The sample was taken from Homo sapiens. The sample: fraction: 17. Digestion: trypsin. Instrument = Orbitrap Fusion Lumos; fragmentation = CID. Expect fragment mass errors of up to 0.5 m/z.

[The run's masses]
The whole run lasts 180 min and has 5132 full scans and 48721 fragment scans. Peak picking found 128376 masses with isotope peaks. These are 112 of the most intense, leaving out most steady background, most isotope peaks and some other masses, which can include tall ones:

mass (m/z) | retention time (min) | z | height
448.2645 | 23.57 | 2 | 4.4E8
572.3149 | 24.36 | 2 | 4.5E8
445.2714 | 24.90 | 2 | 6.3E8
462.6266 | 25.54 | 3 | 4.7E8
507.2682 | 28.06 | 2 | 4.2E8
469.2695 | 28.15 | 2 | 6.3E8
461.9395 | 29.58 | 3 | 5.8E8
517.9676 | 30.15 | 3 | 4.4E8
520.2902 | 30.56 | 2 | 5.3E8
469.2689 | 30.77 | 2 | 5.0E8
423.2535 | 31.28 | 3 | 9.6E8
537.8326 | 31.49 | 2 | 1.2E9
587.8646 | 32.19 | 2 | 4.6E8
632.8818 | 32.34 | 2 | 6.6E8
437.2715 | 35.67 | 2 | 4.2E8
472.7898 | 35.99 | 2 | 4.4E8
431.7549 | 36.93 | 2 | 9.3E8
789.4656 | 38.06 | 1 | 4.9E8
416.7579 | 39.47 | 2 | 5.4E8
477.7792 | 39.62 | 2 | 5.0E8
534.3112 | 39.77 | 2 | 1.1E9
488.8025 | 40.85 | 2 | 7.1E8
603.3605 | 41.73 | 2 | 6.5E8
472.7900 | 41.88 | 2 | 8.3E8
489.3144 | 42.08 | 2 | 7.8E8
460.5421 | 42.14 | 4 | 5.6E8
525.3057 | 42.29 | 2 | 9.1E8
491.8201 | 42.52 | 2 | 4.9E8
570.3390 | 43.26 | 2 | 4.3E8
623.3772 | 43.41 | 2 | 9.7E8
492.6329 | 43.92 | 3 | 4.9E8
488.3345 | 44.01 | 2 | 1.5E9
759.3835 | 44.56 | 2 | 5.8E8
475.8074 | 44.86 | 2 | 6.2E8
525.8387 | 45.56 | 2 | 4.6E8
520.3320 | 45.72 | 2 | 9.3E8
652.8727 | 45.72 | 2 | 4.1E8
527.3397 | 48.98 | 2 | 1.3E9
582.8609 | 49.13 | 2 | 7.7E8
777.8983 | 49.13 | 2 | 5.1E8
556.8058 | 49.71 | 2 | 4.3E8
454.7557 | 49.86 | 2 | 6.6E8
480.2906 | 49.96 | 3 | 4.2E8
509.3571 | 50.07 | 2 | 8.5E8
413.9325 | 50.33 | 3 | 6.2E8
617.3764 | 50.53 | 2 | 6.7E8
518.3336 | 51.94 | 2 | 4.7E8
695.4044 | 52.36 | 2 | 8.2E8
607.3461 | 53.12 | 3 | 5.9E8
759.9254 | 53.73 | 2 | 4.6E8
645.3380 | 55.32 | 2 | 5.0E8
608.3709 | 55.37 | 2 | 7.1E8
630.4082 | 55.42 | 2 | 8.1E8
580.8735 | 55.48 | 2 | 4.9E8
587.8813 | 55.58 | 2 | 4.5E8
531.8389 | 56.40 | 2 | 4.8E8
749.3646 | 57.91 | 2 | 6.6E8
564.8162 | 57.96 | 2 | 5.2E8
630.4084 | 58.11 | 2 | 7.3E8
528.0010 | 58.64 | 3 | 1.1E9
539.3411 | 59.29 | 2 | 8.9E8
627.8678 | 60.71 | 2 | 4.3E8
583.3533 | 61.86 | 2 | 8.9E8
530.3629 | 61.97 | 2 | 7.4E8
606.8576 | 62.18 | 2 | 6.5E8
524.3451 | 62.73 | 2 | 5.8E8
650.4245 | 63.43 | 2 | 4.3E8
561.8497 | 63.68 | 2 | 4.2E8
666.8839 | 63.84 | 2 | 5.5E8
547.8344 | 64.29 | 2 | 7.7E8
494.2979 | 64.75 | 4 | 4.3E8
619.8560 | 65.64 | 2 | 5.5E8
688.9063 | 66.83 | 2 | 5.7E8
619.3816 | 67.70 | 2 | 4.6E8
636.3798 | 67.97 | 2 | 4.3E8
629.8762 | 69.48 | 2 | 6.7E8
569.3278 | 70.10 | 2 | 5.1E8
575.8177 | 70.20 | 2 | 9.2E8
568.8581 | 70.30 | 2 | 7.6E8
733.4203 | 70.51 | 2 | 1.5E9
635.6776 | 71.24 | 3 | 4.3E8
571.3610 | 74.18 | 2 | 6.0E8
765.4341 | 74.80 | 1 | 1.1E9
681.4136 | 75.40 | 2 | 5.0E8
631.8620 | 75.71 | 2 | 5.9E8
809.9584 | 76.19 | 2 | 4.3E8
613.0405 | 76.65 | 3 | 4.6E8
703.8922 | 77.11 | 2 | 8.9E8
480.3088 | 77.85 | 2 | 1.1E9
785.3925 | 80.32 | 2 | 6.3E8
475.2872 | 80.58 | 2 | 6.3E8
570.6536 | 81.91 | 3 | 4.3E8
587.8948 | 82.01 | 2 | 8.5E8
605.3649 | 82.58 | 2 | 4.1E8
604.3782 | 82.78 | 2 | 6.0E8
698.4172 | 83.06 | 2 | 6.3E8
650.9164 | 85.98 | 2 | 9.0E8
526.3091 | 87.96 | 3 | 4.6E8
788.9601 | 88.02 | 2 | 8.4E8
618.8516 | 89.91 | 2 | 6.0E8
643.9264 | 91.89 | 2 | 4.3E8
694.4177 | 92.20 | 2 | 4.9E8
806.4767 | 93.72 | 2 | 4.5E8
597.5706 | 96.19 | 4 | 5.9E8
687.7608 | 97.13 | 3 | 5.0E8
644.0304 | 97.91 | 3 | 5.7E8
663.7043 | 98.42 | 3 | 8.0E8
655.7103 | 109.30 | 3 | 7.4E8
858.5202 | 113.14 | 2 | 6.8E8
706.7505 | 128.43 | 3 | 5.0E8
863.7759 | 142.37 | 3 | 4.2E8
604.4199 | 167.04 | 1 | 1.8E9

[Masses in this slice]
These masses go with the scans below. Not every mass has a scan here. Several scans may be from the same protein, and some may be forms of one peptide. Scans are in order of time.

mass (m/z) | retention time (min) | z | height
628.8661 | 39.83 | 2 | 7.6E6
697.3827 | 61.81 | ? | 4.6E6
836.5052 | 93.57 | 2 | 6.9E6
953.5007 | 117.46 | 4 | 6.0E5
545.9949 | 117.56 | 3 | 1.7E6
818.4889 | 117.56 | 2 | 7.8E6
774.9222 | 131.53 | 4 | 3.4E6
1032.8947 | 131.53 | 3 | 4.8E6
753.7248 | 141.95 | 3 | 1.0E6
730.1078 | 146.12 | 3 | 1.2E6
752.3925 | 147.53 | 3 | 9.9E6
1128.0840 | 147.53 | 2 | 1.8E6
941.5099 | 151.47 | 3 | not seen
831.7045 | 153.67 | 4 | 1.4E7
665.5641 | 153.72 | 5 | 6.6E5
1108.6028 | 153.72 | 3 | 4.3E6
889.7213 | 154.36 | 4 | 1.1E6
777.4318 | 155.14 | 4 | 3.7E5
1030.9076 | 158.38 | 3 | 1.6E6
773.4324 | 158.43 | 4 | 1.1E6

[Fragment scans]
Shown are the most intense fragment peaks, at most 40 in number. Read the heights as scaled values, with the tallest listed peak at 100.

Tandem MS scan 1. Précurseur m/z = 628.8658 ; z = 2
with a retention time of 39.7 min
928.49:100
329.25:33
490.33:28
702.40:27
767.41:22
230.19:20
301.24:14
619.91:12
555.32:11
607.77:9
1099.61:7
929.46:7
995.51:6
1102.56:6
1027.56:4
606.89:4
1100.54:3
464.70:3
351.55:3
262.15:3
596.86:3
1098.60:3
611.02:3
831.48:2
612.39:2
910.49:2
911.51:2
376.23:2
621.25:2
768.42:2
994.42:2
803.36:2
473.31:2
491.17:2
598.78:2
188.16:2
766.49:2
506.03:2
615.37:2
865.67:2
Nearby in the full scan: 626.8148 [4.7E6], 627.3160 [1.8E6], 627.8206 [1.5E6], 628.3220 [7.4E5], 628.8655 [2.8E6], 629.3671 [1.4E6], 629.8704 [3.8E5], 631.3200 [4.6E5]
Best hit: [TMT6plex]-VPEPDNK[TMT6plex] (confidence 0.95)
Assignments: 376.23 = y1; 490.33 = y2; 702.40 = y4; 831.48 = y5; 928.49 = y6; 464.70 = y6 2+; 329.25 = b1; 555.32 = b3; 767.41 = b5; 910.49 = y6-H2O; 301.24 = a1; 619.91 = prec-H2O 2+; 491.17 = y2 M+1; 768.42 = b5 M+1; 929.46 = y6 M+1

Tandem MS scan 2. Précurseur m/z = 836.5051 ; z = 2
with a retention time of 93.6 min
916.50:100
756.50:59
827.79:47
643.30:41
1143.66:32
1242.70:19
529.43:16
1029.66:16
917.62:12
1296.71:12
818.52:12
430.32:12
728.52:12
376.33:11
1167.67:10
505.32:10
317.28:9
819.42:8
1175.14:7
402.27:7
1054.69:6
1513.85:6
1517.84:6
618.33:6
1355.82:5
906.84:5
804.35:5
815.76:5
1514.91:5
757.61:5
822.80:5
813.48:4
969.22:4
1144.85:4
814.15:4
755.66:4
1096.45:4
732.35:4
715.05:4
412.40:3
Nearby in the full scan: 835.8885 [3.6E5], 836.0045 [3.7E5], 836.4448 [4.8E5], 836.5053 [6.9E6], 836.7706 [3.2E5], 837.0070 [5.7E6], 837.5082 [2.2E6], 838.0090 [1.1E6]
Best hit: [TMT6plex]-SIVNLPSNLEK[TMT6plex] (confidence 0.99)
Assignments: 376.33 = y1; 505.32 = y2; 618.33 = y3; 732.35 = y4; 916.50 = y6; 1029.66 = y7; 1143.66 = y8; 1242.70 = y9; 1355.82 = y10; 317.28 = b1; 430.32 = b2; 529.43 = b3; 643.30 = b4; 756.50 = b5; 1054.69 = b8; 1167.67 = b9; 1296.71 = b10; 412.40 = b2-H2O; 402.27 = a2; 728.52 = a5; 827.79 = prec-H2O 2+; 757.61 = b5 M+1; 917.62 = y6 M+1; 1144.85 = y8 M+1

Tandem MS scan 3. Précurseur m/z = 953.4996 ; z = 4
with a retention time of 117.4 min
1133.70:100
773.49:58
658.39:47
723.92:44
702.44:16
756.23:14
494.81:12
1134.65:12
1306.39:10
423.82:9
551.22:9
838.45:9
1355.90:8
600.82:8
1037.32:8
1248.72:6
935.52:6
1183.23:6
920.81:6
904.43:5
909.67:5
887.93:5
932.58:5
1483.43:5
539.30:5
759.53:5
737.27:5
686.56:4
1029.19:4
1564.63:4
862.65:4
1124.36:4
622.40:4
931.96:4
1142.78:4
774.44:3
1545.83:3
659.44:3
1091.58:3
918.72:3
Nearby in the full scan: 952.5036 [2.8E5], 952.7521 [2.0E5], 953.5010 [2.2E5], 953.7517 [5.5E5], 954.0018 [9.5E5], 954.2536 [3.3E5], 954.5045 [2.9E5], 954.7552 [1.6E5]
Best hit: [TMT6plex]-K[TMT6plex]SGDAAIVDMVPGK[TMT6plex]PMC[Carbamidomethyl]VESFSDYPPLGR (confidence 0.99)
Assignments: 539.30 = y5; 702.44 = y6; 904.43 = y8; 1133.70 = y18 2+; 756.23 = y18 3+; 1183.23 = y19 2+; 1248.72 = y20 2+; 1306.39 = y21 2+; 1355.90 = y22 2+; 1483.43 = y25 2+; 423.82 = b4 2+; 494.81 = b6 2+; 551.22 = b7 2+; 600.82 = b8 2+; 658.39 = b9 2+; 1545.83 = b11; 773.49 = b11 2+; 1029.19 = b14 2+; 723.92 = b10 2+ or y17 3+

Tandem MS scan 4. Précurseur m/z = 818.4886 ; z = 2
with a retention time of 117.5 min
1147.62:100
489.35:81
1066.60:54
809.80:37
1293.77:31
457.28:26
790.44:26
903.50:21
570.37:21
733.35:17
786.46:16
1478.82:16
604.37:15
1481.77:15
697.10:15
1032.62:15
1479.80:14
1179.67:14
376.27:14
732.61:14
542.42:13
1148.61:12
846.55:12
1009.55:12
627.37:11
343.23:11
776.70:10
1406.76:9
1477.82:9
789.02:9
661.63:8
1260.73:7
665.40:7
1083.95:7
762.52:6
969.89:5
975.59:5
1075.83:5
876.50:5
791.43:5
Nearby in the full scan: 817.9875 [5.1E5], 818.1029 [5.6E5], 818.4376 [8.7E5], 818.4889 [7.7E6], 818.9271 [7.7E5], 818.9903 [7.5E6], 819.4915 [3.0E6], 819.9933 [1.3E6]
Best hit: [TMT6plex]-LNIGYIEDLK[TMT6plex] (confidence 0.99)
Assignments: 376.27 = y1; 489.35 = y2; 604.37 = y3; 733.35 = y4; 846.55 = y5; 1009.55 = y6; 1066.60 = y7; 1179.67 = y8; 1293.77 = y9; 343.23 = b1; 457.28 = b2; 570.37 = b3; 627.37 = b4; 790.44 = b5; 903.50 = b6; 1032.62 = b7; 1147.62 = b8; 1260.73 = b9; 542.42 = a3; 762.52 = a5; 809.80 = prec-H2O 2+; 791.43 = b5 M+1; 1148.61 = b8 M+1

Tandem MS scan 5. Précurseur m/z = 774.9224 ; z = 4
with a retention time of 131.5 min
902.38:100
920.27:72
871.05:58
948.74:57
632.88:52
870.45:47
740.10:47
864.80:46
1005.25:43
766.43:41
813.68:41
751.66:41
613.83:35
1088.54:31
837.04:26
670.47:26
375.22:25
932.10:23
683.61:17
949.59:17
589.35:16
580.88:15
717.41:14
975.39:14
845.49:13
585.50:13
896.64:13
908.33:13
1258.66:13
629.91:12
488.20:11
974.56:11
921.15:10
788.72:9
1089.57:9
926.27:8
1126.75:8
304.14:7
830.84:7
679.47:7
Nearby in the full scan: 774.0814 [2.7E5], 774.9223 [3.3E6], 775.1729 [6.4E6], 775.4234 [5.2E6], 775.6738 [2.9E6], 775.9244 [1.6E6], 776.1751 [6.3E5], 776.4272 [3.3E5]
Best hit: [TMT6plex]-EGQLLHVYPVLFNVGINEQQTLAER (confidence 0.99)
Assignments: 304.14 = y2; 375.22 = y3; 589.35 = y5; 717.41 = y6; 845.49 = y7; 974.56 = y8; 1088.54 = y9; 1258.66 = y11; 629.91 = y11 2+; 679.47 = y12 2+; 585.50 = b8 2+; 683.61 = b10 2+; 740.10 = b11 2+; 813.68 = b12 2+; 870.45 = b13 2+; 920.27 = b14 2+; 948.74 = b15 2+; 1005.25 = b16 2+; 1126.75 = b18 2+; 670.47 = y12-H2O 2+; 488.20 = y4 or y8 2+; 1089.57 = y9 M+1

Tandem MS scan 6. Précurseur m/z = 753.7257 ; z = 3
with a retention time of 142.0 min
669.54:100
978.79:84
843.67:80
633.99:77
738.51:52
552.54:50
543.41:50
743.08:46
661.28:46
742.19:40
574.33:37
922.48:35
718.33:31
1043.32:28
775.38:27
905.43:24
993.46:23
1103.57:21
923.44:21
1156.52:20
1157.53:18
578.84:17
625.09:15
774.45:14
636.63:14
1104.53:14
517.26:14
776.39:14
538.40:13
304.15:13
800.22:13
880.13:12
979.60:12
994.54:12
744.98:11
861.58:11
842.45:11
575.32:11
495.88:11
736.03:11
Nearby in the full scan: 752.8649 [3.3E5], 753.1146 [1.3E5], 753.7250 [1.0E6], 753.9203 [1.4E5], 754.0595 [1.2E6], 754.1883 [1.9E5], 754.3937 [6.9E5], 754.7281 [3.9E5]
Best hit: [TMT6plex]-QW[Trp->Kynurenin]LIDTLYAFNSGNVER (confidence 0.80); another sequence or form (confidence 0.20)
Assignments: 304.15 = y2; 517.26 = y4; 574.33 = y5; 661.28 = y6; 775.38 = y7; 922.48 = y8; 993.46 = y9; 1156.52 = y10; 578.84 = y10 2+; 774.45 = b4; 1103.57 = b7; 552.54 = b7 2+; 633.99 = b8 2+; 669.54 = b9 2+; 743.08 = b10 2+; 843.67 = b12 2+; 978.79 = b15 2+; 1043.32 = b16 2+; 905.43 = y8-NH3; 625.09 = b8-H2O 2+; 800.22 = y14 2+ or b11 2+; 575.32 = y5 M+1; 776.39 = y7 M+1; 923.44 = y8 M+1; 994.54 = y9 M+1; 1104.53 = b7 M+1; 1157.53 = y10 M+1

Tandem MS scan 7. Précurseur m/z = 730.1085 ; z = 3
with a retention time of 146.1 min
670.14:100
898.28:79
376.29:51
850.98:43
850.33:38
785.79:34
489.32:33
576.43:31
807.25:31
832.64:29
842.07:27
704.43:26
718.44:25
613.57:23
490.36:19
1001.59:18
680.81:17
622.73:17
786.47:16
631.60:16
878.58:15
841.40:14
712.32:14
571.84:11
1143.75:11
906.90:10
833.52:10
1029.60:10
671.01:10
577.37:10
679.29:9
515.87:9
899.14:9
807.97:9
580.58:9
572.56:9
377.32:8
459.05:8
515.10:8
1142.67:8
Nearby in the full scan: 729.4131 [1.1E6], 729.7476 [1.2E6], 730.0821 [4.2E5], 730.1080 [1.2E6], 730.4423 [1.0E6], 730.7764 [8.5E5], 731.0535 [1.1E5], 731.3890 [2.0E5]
Best hit: [TMT6plex]-SPLFNQILTLQQSIK[TMT6plex] (confidence 0.99)
Assignments: 376.29 = y1; 489.32 = y2; 576.43 = y3; 704.43 = y4; 832.64 = y5; 580.58 = y8 2+; 459.05 = b6 2+; 1029.60 = b7; 1142.67 = b8; 622.73 = b9 2+; 679.29 = b10 2+; 807.25 = b12 2+; 850.98 = b13 2+; 906.90 = b14 2+; 613.57 = b9-H2O 2+; 670.14 = b10-H2O 2+; 898.28 = b14-H2O 2+; 377.32 = y1 M+1; 577.37 = y3 M+1; 833.52 = y5 M+1

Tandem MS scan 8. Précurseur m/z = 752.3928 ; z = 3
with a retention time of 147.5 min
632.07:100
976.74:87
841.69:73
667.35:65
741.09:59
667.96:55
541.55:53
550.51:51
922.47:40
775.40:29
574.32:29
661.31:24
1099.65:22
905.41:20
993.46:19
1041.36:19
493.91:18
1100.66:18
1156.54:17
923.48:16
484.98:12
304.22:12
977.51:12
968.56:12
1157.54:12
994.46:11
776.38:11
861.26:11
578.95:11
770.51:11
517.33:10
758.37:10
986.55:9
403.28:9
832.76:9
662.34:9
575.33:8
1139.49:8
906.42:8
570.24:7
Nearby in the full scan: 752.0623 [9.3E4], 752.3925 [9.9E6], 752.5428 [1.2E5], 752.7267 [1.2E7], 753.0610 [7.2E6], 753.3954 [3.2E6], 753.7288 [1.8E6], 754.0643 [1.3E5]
Best hit: [TMT6plex]-QWLIDTLYAFNSGNVER (confidence 0.99)
Assignments: 304.22 = y2; 403.28 = y3; 517.33 = y4; 574.32 = y5; 661.31 = y6; 775.40 = y7; 922.47 = y8; 993.46 = y9; 1156.54 = y10; 578.95 = y10 2+; 770.51 = b4; 986.55 = b6; 493.91 = b6 2+; 1099.65 = b7; 550.51 = b7 2+; 632.07 = b8 2+; 667.35 = b9 2+; 741.09 = b10 2+; 841.69 = b12 2+; 976.74 = b15 2+; 1041.36 = b16 2+; 758.37 = y7-NH3; 905.41 = y8-NH3; 1139.49 = y10-NH3; 968.56 = b6-H2O; 861.26 = b13-H2O 2+; 575.33 = y5 M+1; 662.34 = y6 M+1; 776.38 = y7 M+1; 906.42 = y8-NH3 M+1; 923.48 = y8 M+1; 994.46 = y9 M+1; 1100.66 = b7 M+1; 1157.54 = y10 M+1

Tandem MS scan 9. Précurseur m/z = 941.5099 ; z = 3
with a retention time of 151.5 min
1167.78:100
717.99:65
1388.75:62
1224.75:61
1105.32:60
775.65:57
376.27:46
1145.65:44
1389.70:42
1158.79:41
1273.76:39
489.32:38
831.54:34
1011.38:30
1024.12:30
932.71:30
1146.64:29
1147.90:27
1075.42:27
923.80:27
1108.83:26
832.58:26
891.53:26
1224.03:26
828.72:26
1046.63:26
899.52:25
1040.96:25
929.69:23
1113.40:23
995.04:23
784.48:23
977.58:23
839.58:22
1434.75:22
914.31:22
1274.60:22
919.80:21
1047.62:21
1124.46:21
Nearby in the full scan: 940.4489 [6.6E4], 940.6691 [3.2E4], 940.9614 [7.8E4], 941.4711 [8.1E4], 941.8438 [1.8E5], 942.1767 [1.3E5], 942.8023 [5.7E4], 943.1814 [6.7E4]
Best hit: [TMT6plex]-TLQVLDFVQDPC[Carbamidomethyl]FAQGDGLIK[TMT6plex] (confidence 0.90)
Assignments: 376.27 = y1; 489.32 = y2; 831.54 = y6; 1434.75 = y11; 717.99 = y11 2+; 775.65 = y12 2+; 839.58 = y13 2+; 784.48 = b5; 899.52 = b6; 1046.63 = b7; 1145.65 = b8; 1273.76 = b9; 1388.75 = b10; 932.71 = b14 2+; 1167.78 = b19 2+; 1224.03 = b20 2+; 1158.79 = b19-H2O 2+; 1047.62 = b7 M+1; 1146.64 = b8 M+1; 1274.60 = b9 M+1; 1389.70 = b10 M+1

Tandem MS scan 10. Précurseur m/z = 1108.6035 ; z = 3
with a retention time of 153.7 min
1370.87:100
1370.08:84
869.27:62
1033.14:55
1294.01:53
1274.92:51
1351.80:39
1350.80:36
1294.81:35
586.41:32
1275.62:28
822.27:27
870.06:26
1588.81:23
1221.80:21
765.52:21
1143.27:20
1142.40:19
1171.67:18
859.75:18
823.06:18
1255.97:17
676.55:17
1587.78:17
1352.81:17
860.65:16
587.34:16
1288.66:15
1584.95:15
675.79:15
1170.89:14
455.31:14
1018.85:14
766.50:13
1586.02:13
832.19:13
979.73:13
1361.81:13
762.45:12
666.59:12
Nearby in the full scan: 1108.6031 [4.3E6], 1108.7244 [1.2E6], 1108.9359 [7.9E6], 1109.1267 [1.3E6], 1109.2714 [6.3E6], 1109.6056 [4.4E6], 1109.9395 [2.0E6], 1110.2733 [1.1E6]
Best hit: [TMT6plex]-DGNASGTTLLEALDC[Carbamidomethyl]ILPPTRPTDK[TMT6plex]PL (confidence 0.60); another sequence or form (confidence 0.40)
Assignments: 586.41 = y3; 1350.80 = y10; 869.27 = y13 2+; 1018.85 = y16 2+; 1288.66 = b11; 1587.78 = b14; 1370.08 = b24 2+

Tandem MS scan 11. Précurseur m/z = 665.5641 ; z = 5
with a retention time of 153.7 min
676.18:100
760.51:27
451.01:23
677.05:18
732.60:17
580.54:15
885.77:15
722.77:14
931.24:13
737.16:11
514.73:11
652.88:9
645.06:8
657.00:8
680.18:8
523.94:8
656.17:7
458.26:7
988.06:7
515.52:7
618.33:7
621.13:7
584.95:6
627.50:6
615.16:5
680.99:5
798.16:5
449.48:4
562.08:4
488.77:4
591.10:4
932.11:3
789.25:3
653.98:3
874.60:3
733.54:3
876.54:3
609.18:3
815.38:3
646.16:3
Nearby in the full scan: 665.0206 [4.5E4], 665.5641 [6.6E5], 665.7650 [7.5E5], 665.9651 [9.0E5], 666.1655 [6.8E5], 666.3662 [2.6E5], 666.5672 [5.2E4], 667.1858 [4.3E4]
Best hit: [TMT6plex]-DGNASGTTLLEALDC[Carbamidomethyl]ILPPTRPTDK[TMT6plex]PL (confidence 0.90)
Assignments: 676.18 = y10 2+; 732.60 = y11 2+; 722.77 = y17 3+; 760.51 = y18 3+; 580.54 = b10 2+; 645.06 = b11 2+; 737.16 = b13 2+; 874.60 = b15 2+; 931.24 = b16 2+; 815.38 = b7-NH3

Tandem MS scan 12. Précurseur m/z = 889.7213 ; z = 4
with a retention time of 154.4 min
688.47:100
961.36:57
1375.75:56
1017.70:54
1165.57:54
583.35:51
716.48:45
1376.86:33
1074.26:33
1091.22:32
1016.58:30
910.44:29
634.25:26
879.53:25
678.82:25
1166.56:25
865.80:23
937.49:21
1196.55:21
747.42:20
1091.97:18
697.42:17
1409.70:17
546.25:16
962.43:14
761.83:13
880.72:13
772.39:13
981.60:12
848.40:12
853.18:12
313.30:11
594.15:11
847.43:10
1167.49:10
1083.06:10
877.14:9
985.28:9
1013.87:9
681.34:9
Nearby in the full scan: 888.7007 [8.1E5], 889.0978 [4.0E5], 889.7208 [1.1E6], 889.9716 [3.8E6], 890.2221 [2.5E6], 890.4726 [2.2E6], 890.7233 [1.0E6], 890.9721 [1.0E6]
Best hit: [TMT6plex]-VALALC[Trioxidation]LGK[TMT6plex]PADVYLIDEPSAYLDSEQR (confidence 0.40); another sequence or form (confidence 0.60)
Assignments: 634.25 = y5; 747.42 = y6; 910.44 = y7; 981.60 = y8; 1165.57 = y10; 583.35 = y10 2+; 1409.70 = y12; 761.83 = y13 2+; 1091.22 = y19 2+; 865.80 = y21 3+; 697.42 = b5; 848.40 = b6; 1375.75 = b9; 688.47 = b9 2+; 772.39 = b11 2+; 879.53 = b13 2+; 1017.70 = b15 2+; 1074.26 = b16 2+; 1196.55 = b18 2+; 961.36 = b14 2+ or b7; 1166.56 = y10 M+1; 1376.86 = b9 M+1

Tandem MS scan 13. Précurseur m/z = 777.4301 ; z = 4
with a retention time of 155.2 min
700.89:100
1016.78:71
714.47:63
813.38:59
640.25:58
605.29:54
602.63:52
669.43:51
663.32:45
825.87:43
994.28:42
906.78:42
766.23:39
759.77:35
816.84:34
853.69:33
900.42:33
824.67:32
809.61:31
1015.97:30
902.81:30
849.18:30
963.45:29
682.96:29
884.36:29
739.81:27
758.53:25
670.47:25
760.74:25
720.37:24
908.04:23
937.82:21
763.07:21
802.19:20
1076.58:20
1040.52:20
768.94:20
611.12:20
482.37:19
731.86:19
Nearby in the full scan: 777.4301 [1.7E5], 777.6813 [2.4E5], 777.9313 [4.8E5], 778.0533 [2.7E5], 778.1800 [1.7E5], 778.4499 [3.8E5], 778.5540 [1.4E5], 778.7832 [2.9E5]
Best hit: [TMT6plex]-TSLDLGM[Oxidation]IPNDVQGPSLLIDLPVVAQR (confidence 0.60); another sequence or form (confidence 0.40)
Assignments: 669.43 = y6; 739.81 = y14 2+; 759.77 = b5; 963.45 = b7; 1076.58 = b8; 670.47 = y6 M+1

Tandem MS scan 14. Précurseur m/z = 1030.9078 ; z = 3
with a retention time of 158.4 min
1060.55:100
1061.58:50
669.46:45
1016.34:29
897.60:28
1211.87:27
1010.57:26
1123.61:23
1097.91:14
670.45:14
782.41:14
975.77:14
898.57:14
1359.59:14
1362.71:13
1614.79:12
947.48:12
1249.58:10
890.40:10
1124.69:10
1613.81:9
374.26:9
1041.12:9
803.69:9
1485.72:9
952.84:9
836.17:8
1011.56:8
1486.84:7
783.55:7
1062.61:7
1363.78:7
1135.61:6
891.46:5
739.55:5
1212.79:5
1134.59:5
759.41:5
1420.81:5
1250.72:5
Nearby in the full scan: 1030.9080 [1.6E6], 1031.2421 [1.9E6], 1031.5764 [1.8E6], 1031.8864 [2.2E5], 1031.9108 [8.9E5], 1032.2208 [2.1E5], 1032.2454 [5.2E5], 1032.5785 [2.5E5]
Best hit: [TMT6plex]-TSLDLGMIPNDVQGPSLLIDLPVVAQR (confidence 0.90)
Assignments: 374.26 = y3; 669.46 = y6; 782.41 = y7; 897.60 = y8; 1010.57 = y9; 1123.61 = y10; 1420.81 = y13; 739.55 = y14 2+; 803.69 = y15 2+; 1016.34 = y19 2+; 759.41 = b5; 947.48 = b7; 1060.55 = b8; 1485.72 = b12; 1613.81 = b13; 836.17 = b14 2+; 1041.12 = b18 2+; 1097.91 = b19 2+; 1211.87 = b21 2+; 1359.59 = b24 2+; 975.77 = b17-H2O 2+; 670.45 = y6 M+1; 783.55 = y7 M+1; 898.57 = y8 M+1; 1011.56 = y9 M+1; 1061.58 = b8 M+1; 1124.69 = y10 M+1; 1486.84 = b12 M+1

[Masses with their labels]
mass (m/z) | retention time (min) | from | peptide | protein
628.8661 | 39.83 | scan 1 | [TMT6plex]-VPEPDNK[TMT6plex] | TOP1
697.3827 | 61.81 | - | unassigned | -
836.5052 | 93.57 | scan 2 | [TMT6plex]-SIVNLPSNLEK[TMT6plex] | ABCE1
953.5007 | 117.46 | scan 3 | [TMT6plex]-K[TMT6plex]SGDAAIVDMVPGK[TMT6plex]PMC[Carbamidomethyl]VESFSDYPPLGR | EEF1A1 (or a close relative)
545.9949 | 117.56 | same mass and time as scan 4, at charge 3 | [TMT6plex]-LNIGYIEDLK[TMT6plex] | SERPINB2
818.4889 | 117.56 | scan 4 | [TMT6plex]-LNIGYIEDLK[TMT6plex] | SERPINB2
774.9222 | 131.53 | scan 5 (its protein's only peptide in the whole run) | [TMT6plex]-EGQLLHVYPVLFNVGINEQQTLAER | INPP4B (rests on one peptide)
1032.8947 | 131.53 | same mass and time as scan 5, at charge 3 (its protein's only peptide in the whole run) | [TMT6plex]-EGQLLHVYPVLFNVGINEQQTLAER | INPP4B (rests on one peptide)
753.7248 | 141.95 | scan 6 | [TMT6plex]-QW[Trp->Kynurenin]LIDTLYAFNSGNVER (uncertain) | PSMD13, if the peptide is right
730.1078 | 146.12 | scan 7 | [TMT6plex]-SPLFNQILTLQQSIK[TMT6plex] | PATJ
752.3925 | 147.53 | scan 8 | [TMT6plex]-QWLIDTLYAFNSGNVER | PSMD13
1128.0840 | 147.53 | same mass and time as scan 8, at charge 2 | [TMT6plex]-QWLIDTLYAFNSGNVER | PSMD13
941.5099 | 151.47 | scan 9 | [TMT6plex]-TLQVLDFVQDPC[Carbamidomethyl]FAQGDGLIK[TMT6plex] | PSMD13
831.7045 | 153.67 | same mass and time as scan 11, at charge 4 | [TMT6plex]-DGNASGTTLLEALDC[Carbamidomethyl]ILPPTRPTDK[TMT6plex]PL | EEF1A1 (or a close relative)
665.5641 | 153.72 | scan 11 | [TMT6plex]-DGNASGTTLLEALDC[Carbamidomethyl]ILPPTRPTDK[TMT6plex]PL | EEF1A1 (or a close relative)
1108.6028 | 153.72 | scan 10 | [TMT6plex]-DGNASGTTLLEALDC[Carbamidomethyl]ILPPTRPTDK[TMT6plex]PL (uncertain) | EEF1A1 (or a close relative), if the peptide is right
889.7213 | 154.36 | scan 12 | [TMT6plex]-VALALC[Trioxidation]LGK[TMT6plex]PADVYLIDEPSAYLDSEQR (only a guess) | ABCE1, if the peptide is right
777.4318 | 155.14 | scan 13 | [TMT6plex]-TSLDLGM[Oxidation]IPNDVQGPSLLIDLPVVAQR (uncertain) | PATJ, if the peptide is right
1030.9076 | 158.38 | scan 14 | [TMT6plex]-TSLDLGMIPNDVQGPSLLIDLPVVAQR | PATJ
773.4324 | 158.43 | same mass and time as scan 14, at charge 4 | [TMT6plex]-TSLDLGMIPNDVQGPSLLIDLPVVAQR | PATJ

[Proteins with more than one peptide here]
- Scans 3 and 11: 2 peptides of Elongation factor 1-alpha 1 (EEF1A1, P68104). These scans cover residues 220-246 and 395-423 of its 462 residues. Each could also come from a close relative. Scan 10 may belong here too.
- Scans 7 and 14: 2 peptides of InaD-like protein (PATJ, Q8NI35). These scans cover residues 44-58 and 982-1008 of its 1801 residues. Scan 13 may belong here too.
- Scans 8 and 9: 2 peptides of 26S proteasome non-ATPase regulatory subunit 13 (PSMD13, Q9UNM6). These scans cover residues 38-58 and 231-247 of its 376 residues. Scan 6 may belong here too.